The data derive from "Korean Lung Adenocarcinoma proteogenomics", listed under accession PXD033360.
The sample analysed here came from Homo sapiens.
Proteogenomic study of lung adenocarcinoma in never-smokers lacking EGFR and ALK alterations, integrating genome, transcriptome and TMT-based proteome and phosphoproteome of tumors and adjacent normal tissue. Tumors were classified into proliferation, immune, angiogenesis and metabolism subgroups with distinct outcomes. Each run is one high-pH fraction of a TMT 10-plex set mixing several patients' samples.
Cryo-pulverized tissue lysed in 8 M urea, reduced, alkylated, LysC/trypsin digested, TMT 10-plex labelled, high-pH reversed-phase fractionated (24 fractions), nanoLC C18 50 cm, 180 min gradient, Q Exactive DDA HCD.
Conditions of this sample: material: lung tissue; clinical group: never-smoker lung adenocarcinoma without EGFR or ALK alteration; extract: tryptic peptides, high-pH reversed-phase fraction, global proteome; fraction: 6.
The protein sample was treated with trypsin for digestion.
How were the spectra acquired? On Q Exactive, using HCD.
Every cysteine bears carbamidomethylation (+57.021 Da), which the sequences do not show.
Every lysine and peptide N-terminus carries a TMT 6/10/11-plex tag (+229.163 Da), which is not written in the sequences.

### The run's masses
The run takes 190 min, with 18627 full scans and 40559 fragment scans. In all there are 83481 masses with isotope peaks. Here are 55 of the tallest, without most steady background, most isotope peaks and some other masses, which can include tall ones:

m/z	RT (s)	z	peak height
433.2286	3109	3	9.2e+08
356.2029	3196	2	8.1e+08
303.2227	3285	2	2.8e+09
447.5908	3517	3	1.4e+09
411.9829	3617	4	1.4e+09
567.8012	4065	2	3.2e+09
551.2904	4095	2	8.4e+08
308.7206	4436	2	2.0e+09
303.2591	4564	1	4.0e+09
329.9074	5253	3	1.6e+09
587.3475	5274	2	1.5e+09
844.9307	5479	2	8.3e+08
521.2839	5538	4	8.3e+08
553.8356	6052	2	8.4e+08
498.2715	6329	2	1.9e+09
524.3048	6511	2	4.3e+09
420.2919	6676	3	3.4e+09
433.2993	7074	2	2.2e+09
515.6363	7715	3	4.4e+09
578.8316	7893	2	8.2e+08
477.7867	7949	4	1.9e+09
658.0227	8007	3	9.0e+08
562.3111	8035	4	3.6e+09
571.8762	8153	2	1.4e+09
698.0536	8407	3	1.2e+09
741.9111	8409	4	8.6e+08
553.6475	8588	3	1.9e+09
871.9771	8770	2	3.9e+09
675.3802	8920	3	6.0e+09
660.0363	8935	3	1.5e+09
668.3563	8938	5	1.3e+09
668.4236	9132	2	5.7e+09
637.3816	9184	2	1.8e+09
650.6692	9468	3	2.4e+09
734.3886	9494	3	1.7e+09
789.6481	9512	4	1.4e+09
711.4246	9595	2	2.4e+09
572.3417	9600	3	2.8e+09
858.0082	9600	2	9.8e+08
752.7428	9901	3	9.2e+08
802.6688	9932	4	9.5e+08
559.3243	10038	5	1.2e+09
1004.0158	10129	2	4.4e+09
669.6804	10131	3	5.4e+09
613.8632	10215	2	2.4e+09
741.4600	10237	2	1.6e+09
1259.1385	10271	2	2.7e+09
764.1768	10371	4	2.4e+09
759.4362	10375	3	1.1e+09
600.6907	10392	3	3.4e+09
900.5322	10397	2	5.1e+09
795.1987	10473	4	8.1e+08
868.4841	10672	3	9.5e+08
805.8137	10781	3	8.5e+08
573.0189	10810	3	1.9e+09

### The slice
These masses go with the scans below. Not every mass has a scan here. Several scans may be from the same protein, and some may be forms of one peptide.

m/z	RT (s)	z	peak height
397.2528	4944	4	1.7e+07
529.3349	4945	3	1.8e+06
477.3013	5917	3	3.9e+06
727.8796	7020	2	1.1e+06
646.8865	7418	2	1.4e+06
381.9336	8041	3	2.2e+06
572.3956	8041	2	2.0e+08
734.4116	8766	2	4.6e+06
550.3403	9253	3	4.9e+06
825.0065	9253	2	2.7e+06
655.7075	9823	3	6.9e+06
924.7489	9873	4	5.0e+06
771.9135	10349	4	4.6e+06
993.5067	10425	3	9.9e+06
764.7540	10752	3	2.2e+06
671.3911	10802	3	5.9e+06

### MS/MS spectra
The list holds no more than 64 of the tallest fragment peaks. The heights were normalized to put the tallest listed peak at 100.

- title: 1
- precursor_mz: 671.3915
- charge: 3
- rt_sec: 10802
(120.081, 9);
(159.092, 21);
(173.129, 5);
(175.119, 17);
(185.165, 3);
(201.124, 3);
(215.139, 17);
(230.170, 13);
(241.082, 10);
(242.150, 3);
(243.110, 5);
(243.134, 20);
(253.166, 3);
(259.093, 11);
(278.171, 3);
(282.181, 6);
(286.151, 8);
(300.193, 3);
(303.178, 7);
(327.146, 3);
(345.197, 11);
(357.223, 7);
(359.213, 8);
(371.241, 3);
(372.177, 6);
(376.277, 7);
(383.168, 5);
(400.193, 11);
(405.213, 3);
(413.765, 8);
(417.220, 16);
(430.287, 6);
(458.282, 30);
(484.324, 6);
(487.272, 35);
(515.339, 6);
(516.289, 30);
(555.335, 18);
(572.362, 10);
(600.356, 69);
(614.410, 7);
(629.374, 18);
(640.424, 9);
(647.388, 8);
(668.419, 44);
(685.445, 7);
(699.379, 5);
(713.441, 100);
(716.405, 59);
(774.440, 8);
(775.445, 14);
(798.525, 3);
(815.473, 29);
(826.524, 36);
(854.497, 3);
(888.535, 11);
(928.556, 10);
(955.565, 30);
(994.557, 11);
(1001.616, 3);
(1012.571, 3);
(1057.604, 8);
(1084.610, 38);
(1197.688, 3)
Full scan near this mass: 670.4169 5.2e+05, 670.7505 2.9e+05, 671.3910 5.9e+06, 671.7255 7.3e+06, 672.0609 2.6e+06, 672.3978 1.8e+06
Best candidate: EQLLLEELVSLVNQR (confident, 99%)
From: EH domain-binding protein 1-like protein 1 (EHBP1L1, Q8N3D4)
Peak annotations:
- 173.13: SL-CO internal
- 175.12: y1
- 201.12: SL internal
- 215.14: LE-CO internal
- 230.17: cleaved tag
- 241.08: EE-H2O internal
- 242.15: QL internal
- 243.11: NQ internal
- 243.13: LE internal
- 259.09: EE internal
- 282.18: LVS-H2O internal
- 286.15: y2-NH3
- 300.19: LVS internal
- 303.18: y2
- 359.21: b1
- 372.18: LEE internal
- 400.19: y3-NH3
- 417.22: y3
- 487.27: b2
- 516.29: y4
- 572.36: a3
- 600.36: b3
- 629.37: y5
- 685.45: a4
- 699.38: y6-NH3
- 713.44: b4
- 716.41: y6
- 798.53: a5
- 815.47: y7
- 826.52: b5
- 928.56: y8
- 955.57: b6
- 1057.60: y9
- 1084.61: b7
- 1197.69: b8

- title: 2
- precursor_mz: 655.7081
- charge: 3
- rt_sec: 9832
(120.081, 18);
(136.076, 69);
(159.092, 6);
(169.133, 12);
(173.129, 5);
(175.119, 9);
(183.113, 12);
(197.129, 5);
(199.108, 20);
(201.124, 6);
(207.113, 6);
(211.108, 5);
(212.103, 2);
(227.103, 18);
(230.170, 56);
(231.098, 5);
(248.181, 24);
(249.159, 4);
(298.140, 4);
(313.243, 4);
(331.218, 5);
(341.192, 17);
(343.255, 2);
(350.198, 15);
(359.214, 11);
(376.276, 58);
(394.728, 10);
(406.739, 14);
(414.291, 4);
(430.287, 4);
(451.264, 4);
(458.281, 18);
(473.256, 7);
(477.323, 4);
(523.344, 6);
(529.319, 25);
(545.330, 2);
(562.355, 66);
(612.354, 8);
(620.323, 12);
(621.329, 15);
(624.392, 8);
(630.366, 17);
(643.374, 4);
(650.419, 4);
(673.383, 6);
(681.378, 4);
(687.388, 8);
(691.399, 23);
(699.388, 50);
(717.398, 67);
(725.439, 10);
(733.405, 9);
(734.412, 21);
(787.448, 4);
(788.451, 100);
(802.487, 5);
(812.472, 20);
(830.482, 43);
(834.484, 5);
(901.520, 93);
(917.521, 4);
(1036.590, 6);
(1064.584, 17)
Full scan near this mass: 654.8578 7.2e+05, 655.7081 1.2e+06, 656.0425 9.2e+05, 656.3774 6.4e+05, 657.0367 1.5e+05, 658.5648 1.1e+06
Best candidate: EVATSLAYLPEWK (confident, 99%)
From: TRPM8 channel-associated factor 1 (TCAF1, Q9Y4C2)
Peak annotations:
- 136.08: imm(Y)
- 159.09: imm(W)
- 173.13: SL-CO internal
- 183.11: SL-H2O internal
- 199.11: PE-CO internal
- 201.12: SL internal
- 227.10: PE internal
- 230.17: cleaved tag
- 331.22: a1
- 359.21: b1
- 376.28: y1
- 394.73: y4 2+
- 430.29: a2
- 458.28: b2
- 529.32: b3
- 545.33: y2-NH3
- 562.36: y2
- 612.35: b4-H2O
- 630.37: b4
- 673.38: y3-H2O
- 691.40: y3
- 699.39: b5-H2O
- 717.40: b5
- 788.45: y4
- 802.49: a6
- 812.47: b6-H2O
- 830.48: b6
- 901.52: b7
- 1036.59: a8
- 1064.58: b8

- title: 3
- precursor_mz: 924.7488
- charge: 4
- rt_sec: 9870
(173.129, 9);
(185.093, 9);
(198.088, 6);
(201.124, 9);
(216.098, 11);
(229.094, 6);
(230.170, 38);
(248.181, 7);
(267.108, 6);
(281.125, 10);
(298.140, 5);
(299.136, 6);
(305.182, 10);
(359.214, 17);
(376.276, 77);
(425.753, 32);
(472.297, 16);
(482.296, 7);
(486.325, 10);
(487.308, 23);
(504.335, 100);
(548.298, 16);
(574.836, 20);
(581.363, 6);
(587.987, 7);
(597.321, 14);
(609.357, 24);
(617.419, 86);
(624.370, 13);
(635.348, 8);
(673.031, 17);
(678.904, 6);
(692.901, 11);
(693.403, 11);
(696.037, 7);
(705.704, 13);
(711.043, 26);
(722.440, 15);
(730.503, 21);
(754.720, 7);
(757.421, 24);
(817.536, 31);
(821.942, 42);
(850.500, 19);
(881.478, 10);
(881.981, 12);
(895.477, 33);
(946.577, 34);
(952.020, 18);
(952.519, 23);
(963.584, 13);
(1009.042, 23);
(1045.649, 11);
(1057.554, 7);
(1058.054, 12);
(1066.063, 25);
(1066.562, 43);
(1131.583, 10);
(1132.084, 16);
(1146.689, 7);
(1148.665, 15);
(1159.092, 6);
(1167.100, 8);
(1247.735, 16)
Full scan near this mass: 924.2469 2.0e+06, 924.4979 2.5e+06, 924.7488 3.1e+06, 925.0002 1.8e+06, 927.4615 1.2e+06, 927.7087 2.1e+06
Best candidate: EIHLQIGQVHEEFINNMANTTVESLIQK via the M+2 peak (probable, 95%)
From: F-BAR domain only protein 2 (FCHO2, Q0JRZ9)
Peak annotations:
- 173.13: TV-CO internal
- 198.09: NT-H2O internal
- 201.12: TV internal
- 216.10: NT internal
- 229.09: NN internal
- 230.17: cleaved tag
- 267.11: HE internal
- 305.18: b3 2+
- 359.21: b1
- 376.28: y1
- 425.75: b5 2+
- 472.30: b2
- 482.30: b6 2+
- 486.33: y2-H2O
- 487.31: y2-NH3
- 504.34: y2
- 548.30: b12 3+
- 574.84: b8 2+
- 581.36: a3
- 597.32: b13 3+
- 609.36: b3
- 617.42: y3
- 624.37: b9 2+
- 673.03: b15 3+
- 692.90: b10 2+
- 693.40: b10 2+ 13C
- 711.04: b16 3+
- 722.44: b4
- 730.50: y4
- 754.72: b17 3+
- 757.42: b11 2+
- 817.54: y5
- 821.94: b12 2+
- 850.50: b5
- 895.48: b13 2+
- 946.58: y6
- 952.02: b14 2+
- 952.52: b14 2+ 13C
- 963.58: b6
- 1009.04: b15 2+
- 1045.65: y7
- 1057.55: b16-NH3 2+
- 1058.05: b16-NH3 2+ 13C
- 1066.06: b16 2+
- 1066.56: b16 2+ 13C
- 1131.58: b17 2+
- 1132.08: b17 2+ 13C
- 1146.69: y8
- 1148.67: b8
- 1167.10: b18 2+
- 1247.74: b9

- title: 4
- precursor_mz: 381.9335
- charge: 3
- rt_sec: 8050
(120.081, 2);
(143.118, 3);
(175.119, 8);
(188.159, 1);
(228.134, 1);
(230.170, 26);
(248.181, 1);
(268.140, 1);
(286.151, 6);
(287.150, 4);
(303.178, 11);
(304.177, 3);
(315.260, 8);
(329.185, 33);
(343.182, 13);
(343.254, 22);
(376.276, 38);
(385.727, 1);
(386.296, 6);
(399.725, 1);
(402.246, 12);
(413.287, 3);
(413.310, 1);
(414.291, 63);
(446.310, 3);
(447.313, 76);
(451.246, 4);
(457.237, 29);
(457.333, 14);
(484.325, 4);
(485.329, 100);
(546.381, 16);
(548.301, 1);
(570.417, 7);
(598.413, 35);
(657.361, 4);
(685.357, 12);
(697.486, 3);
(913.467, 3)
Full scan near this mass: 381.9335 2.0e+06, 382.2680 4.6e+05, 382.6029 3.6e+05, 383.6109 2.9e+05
Best candidate: LAAIVAK (confident, 99%)
From: Large ribosomal subunit protein uL13 (RPL13A, P40429)
Peak annotations:
- 230.17: cleaved tag
- 315.26: a1
- 343.25: b1
- 376.28: y1
- 386.30: a2
- 414.29: b2
- 447.31: y2
- 457.33: a3
- 485.33: b3
- 546.38: y3
- 570.42: a4
- 598.41: b4
- 697.49: b5

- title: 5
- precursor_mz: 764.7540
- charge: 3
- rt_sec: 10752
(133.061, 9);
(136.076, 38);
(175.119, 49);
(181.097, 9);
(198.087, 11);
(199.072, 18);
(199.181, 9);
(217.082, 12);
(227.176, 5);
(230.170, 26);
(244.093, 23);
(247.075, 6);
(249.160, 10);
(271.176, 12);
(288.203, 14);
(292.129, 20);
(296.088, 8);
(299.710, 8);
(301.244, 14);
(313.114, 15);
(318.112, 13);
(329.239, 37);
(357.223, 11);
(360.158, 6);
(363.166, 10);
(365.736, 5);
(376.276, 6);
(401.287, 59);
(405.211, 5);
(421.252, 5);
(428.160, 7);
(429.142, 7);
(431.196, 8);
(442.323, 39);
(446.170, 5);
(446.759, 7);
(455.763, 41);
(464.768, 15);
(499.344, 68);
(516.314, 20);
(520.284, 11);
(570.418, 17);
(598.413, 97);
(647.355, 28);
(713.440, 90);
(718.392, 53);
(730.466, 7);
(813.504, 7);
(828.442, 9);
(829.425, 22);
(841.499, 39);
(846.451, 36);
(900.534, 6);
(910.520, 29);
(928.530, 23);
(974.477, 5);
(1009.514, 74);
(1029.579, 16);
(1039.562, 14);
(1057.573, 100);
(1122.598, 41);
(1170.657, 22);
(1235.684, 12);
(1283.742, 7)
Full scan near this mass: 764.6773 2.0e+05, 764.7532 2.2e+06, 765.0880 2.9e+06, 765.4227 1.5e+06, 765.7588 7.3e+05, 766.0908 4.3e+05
Best candidate: VLGVDQSEILYQAMDIIR (confident, 99%)
From: Protein arginine N-methyltransferase 3 (PRMT3, O60678)
Peak annotations:
- 136.08: imm(Y)
- 175.12: y1
- 199.07: SE-H2O internal
- 199.18: IL-CO internal
- 217.08: SE internal
- 227.18: IL internal
- 230.17: cleaved tag
- 244.09: DQ internal
- 247.08: MD internal
- 271.18: y2-NH3
- 288.20: y2
- 292.13: YQ internal
- 301.24: a1
- 318.11: AMD internal
- 329.24: b1
- 360.16: MDI internal
- 363.17: YQA internal
- 401.29: y3
- 405.21: LYQ internal
- 431.20: AMDI internal
- 442.32: b2
- 446.17: QAMD internal
- 499.34: b3
- 516.31: y4
- 570.42: a4
- 598.41: b4
- 647.36: y5
- 713.44: b5
- 718.39: y6
- 813.50: a6
- 828.44: y7-H2O
- 829.43: y7-NH3
- 841.50: b6
- 846.45: y7
- 900.53: a7
- 910.52: b7-H2O
- 928.53: b7
- 1009.51: y8
- 1029.58: a8
- 1039.56: b8-H2O
- 1057.57: b8
- 1122.60: y9
- 1170.66: b9
- 1235.68: y10
- 1283.74: b10

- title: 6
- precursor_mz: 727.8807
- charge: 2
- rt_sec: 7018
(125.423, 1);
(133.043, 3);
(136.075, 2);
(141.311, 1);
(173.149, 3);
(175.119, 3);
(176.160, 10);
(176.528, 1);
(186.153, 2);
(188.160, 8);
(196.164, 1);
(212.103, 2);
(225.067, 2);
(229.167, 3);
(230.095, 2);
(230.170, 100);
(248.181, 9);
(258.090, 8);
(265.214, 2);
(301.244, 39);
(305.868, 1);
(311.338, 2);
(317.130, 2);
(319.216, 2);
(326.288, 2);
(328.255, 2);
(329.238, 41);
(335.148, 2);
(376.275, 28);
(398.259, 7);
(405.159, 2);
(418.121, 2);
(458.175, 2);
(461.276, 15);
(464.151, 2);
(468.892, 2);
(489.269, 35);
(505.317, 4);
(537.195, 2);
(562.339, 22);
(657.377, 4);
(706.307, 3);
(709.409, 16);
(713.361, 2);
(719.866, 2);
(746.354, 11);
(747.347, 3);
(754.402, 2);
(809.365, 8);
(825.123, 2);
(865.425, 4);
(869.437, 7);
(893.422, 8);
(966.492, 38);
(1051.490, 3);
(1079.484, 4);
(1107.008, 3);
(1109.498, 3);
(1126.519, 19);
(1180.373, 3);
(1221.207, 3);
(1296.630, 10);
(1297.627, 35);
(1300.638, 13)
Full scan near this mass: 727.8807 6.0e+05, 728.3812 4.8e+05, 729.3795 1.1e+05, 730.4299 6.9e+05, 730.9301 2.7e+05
Best candidate: VCPCFGEK (confident, 99%)
From: Arylsulfatase L (ARSL, P51690)
Peak annotations:
- 133.04: imm(C(cam))
- 230.10: CP-CO internal
- 230.17: cleaved tag
- 258.09: CP internal
- 301.24: a1
- 329.24: b1
- 376.28: y1
- 405.16: PCF internal
- 418.12: CPC internal
- 461.28: a2
- 489.27: b2
- 505.32: y2
- 562.34: y3
- 709.41: y4
- 746.35: b4
- 865.43: a5
- 869.44: y5
- 893.42: b5
- 966.49: y6
- 1051.49: a7
- 1079.48: b7
- 1109.50: y7-NH3
- 1126.52: y7

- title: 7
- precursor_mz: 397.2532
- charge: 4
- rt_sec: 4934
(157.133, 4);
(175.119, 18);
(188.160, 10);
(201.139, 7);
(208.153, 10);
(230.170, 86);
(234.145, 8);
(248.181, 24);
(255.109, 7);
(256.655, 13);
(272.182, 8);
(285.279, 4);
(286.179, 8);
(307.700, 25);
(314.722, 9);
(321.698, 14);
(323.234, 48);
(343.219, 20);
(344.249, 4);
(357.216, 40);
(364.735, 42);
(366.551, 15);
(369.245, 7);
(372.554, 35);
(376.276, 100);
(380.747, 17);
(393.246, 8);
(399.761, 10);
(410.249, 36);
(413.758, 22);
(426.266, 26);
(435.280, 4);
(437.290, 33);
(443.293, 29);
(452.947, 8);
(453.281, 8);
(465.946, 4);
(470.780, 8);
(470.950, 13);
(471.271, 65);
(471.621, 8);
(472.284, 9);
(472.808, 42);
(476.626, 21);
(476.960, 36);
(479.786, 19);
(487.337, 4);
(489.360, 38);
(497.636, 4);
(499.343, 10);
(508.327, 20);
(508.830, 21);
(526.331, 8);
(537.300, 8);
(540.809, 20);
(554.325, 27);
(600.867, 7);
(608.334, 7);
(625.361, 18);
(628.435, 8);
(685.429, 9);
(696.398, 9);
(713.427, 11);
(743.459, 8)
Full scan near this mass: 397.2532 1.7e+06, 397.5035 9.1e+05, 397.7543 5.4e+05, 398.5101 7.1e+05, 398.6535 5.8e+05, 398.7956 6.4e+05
Best candidate: RGQAALDRLK (confident, 99%)
From: Large ribosomal subunit protein uL13 (RPL13A, P40429)
Peak annotations:
- 230.17: cleaved tag
- 286.18: b3 2+
- 314.72: y3-NH3 2+
- 321.70: b4 2+
- 323.23: y3 2+
- 357.22: b5 2+
- 366.55: b8 3+
- 376.28: y1
- 380.75: y4 2+
- 413.76: b6 2+
- 426.27: b2-NH3
- 437.29: y5 2+
- 443.29: b2
- 471.27: b7 2+
- 472.81: y6 2+
- 489.36: y2
- 508.33: y7 2+
- 508.83: y7 2+ 13C
- 540.81: b8-NH3 2+
- 554.33: b3-NH3
- 600.87: y9 2+
- 625.36: b4-NH3
- 628.44: y3-NH3
- 685.43: a5
- 696.40: b5-NH3
- 713.43: b5
- 743.46: y4-NH3

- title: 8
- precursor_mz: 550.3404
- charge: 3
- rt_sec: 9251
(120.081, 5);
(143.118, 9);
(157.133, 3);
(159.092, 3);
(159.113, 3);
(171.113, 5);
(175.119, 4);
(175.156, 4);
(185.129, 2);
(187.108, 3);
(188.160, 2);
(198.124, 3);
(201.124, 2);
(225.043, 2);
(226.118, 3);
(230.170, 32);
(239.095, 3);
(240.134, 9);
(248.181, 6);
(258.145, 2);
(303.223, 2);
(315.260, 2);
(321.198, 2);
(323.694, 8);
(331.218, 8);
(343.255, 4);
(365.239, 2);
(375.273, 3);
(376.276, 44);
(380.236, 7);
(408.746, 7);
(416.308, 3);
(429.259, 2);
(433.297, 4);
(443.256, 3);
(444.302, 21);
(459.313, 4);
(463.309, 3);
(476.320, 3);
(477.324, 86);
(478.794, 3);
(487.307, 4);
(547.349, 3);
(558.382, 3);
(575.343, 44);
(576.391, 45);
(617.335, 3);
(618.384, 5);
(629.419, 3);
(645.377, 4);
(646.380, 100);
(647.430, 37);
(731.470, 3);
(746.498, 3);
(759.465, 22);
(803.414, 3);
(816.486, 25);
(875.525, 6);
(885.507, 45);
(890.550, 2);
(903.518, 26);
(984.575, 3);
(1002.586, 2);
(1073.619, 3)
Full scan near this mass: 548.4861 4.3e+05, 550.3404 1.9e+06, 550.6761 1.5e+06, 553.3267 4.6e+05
Best candidate: TLMALGSVAVTK (confident, 99%)
From: Transgelin-3 (TAGLN3, Q9UI15)
Peak annotations:
- 143.12: LG-CO internal
- 157.13: AL-CO internal
- 159.11: SV-CO internal
- 171.11: LG internal
- 185.13: AL internal
- 187.11: SV internal
- 201.12: VT internal
- 230.17: cleaved tag
- 240.13: LGS-H2O internal
- 258.15: LGS internal
- 303.22: a1
- 331.22: b1
- 365.24: y5-NH3 2+
- 376.28: y1
- 416.31: a2
- 444.30: b2
- 459.31: y2-H2O
- 477.32: y2
- 547.35: a3
- 558.38: y3-H2O
- 575.34: b3
- 576.39: y3
- 618.38: a4
- 629.42: y4-H2O
- 646.38: b4
- 647.43: y4
- 731.47: a5
- 746.50: y5
- 759.47: b5
- 816.49: b6
- 875.53: a7
- 885.51: b7-H2O
- 890.55: y7
- 903.52: b7
- 984.58: b8-H2O
- 1002.59: b8
- 1073.62: b9

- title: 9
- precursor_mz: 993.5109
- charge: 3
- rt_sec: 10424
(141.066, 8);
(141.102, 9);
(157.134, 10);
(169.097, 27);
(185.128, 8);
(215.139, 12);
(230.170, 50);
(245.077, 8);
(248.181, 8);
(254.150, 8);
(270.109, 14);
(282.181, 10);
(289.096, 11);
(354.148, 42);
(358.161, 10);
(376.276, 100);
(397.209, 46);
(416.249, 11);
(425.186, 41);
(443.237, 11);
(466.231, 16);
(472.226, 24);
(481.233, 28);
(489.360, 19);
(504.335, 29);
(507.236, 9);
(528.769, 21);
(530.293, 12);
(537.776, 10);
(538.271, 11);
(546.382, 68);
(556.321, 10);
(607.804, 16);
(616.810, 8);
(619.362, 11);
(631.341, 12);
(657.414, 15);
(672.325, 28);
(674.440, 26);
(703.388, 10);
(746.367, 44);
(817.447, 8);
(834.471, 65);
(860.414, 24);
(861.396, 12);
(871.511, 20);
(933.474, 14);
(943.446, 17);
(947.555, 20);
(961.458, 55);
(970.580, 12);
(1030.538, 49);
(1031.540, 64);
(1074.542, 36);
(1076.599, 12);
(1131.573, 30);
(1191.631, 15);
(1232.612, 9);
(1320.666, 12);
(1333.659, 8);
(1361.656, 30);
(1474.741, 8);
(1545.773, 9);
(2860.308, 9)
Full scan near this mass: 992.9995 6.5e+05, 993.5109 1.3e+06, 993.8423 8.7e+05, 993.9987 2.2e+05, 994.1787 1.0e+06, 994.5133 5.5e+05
Best candidate: WNTDNTLGTEIAIEDQ[Deamidated]ICQGLK (confident, 99%)
From: Non-selective voltage-gated ion channel VDAC2 (VDAC2, P45880)
Peak annotations:
- 157.13: IA-CO internal
- 185.13: IA internal
- 215.14: TL internal
- 230.17: cleaved tag
- 245.08: ED internal
- 289.10: CQ internal
- 358.16: IED internal
- 376.28: y1
- 416.25: b1
- 489.36: y2
- 530.29: b2
- 546.38: y3
- 631.34: b3
- 657.41: y4-NH3
- 674.44: y4
- 746.37: b4
- 817.45: y5-NH3
- 834.47: y5
- 860.41: b5
- 943.45: b6-H2O
- 947.56: y6
- 961.46: b6
- 1074.54: b7
- 1076.60: y7
- 1131.57: b8
- 1191.63: y8
- 1232.61: b9
- 1320.67: y9
- 1333.66: a10
- 1361.66: b10
- 1474.74: b11
- 1545.77: b12

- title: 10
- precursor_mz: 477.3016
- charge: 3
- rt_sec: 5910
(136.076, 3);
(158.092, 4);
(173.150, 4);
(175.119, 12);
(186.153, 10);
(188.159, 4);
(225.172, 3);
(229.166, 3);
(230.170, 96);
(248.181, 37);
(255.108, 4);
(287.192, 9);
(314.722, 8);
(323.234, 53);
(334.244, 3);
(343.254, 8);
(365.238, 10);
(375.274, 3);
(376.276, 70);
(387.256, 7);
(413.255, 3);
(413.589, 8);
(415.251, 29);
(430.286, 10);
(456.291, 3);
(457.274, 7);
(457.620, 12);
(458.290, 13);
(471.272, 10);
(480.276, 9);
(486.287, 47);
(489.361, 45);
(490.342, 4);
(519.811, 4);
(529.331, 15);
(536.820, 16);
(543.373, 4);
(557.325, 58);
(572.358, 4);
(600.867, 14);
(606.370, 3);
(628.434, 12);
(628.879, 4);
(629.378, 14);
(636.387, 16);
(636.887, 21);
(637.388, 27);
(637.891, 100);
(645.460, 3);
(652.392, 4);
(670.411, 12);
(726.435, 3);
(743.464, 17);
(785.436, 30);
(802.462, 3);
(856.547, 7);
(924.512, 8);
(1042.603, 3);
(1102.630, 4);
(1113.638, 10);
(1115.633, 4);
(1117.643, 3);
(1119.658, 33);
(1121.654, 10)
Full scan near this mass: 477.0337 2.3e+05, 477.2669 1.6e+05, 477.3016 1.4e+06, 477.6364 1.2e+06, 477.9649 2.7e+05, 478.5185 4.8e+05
Compared with scan 7, the neutral mass is about 156.10 Da lighter. Shared peaks include scan 7's y1, y2 and y3 2+. Shifted by that mass: that scan's b2 to 287.19 (b1 here), b5 to 557.33 (b4 here).
Best candidate: GQAALDRLK (confident, 99%)
From: Large ribosomal subunit protein uL13 (RPL13A, P40429)
Peak annotations:
- 230.17: cleaved tag
- 287.19: b1
- 314.72: y3-NH3 2+
- 323.23: y3 2+
- 376.28: y1
- 387.26: a2
- 415.25: b2
- 458.29: a3
- 471.27: b7 2+
- 486.29: b3
- 489.36: y2
- 529.33: a4
- 557.33: b4
- 572.36: y8 2+
- 628.43: y3-NH3
- 645.46: y3
- 652.39: b5-H2O
- 670.41: b5
- 743.46: y4-NH3
- 785.44: b6
- 856.55: y5-NH3
- 924.51: b7-NH3

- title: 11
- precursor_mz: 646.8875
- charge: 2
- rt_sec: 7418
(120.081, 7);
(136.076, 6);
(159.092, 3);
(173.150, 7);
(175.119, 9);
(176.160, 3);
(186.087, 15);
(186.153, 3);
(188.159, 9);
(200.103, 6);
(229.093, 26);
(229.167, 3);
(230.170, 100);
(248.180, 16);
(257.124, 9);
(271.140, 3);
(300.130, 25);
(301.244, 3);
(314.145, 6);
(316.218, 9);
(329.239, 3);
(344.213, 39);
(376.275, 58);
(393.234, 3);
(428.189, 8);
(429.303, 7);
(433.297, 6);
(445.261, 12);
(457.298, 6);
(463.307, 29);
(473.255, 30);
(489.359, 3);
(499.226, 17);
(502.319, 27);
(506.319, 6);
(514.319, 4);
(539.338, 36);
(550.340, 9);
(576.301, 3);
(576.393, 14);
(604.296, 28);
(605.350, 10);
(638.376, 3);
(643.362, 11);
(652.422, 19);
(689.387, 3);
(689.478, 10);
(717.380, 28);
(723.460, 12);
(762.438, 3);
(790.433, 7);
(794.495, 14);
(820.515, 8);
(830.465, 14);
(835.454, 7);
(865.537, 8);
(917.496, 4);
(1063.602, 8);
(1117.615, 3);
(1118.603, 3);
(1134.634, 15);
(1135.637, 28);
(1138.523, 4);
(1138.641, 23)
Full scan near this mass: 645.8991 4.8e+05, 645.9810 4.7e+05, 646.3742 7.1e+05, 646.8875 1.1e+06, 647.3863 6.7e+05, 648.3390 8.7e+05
Best candidate: NEMLLSK (confident, 99%)
From: Coiled-coil domain-containing protein 93 (CCDC93, Q567U6)
Peak annotations:
- 230.17: cleaved tag
- 316.22: a1
- 344.21: b1
- 376.28: y1
- 445.26: a2
- 463.31: y2
- 473.26: b2
- 576.30: a3
- 576.39: y3
- 604.30: b3
- 638.38: parent-NH3 2+
- 689.39: a4
- 689.48: y4
- 717.38: b4
- 820.52: y5
- 830.47: b5
- 917.50: b6

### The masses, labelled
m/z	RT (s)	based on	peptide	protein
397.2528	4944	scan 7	RGQAALDRLK	RPL13A
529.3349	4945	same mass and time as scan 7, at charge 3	RGQAALDRLK	RPL13A
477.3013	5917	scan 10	GQAALDRLK	RPL13A
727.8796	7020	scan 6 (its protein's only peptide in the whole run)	VCPCFGEK	ARSL (rests on one peptide)
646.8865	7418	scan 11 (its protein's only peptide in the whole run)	NEMLLSK	CCDC93 (rests on one peptide)
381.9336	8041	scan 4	LAAIVAK	RPL13A
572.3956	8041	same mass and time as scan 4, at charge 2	LAAIVAK	RPL13A
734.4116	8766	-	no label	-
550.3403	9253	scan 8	TLMALGSVAVTK	TAGLN3
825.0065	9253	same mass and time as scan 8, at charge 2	TLMALGSVAVTK	TAGLN3
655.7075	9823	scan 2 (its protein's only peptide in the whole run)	EVATSLAYLPEWK	TCAF1 (rests on one peptide)
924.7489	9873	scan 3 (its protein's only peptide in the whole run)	EIHLQIGQVHEEFINNMANTTVESLIQK via the M+2 peak	FCHO2 (rests on one peptide)
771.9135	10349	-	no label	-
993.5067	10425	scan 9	WNTDNTLGTEIAIEDQ[Deamidated]ICQGLK	VDAC2
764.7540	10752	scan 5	VLGVDQSEILYQAMDIIR	PRMT3
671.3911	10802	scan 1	EQLLLEELVSLVNQR	EHBP1L1

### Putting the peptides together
- Scans 4, 7 and 10: 3 peptides of Large ribosomal subunit protein uL13 (RPL13A, P40429). These scans cover residues 19-25 and 94-103 of its 203 residues.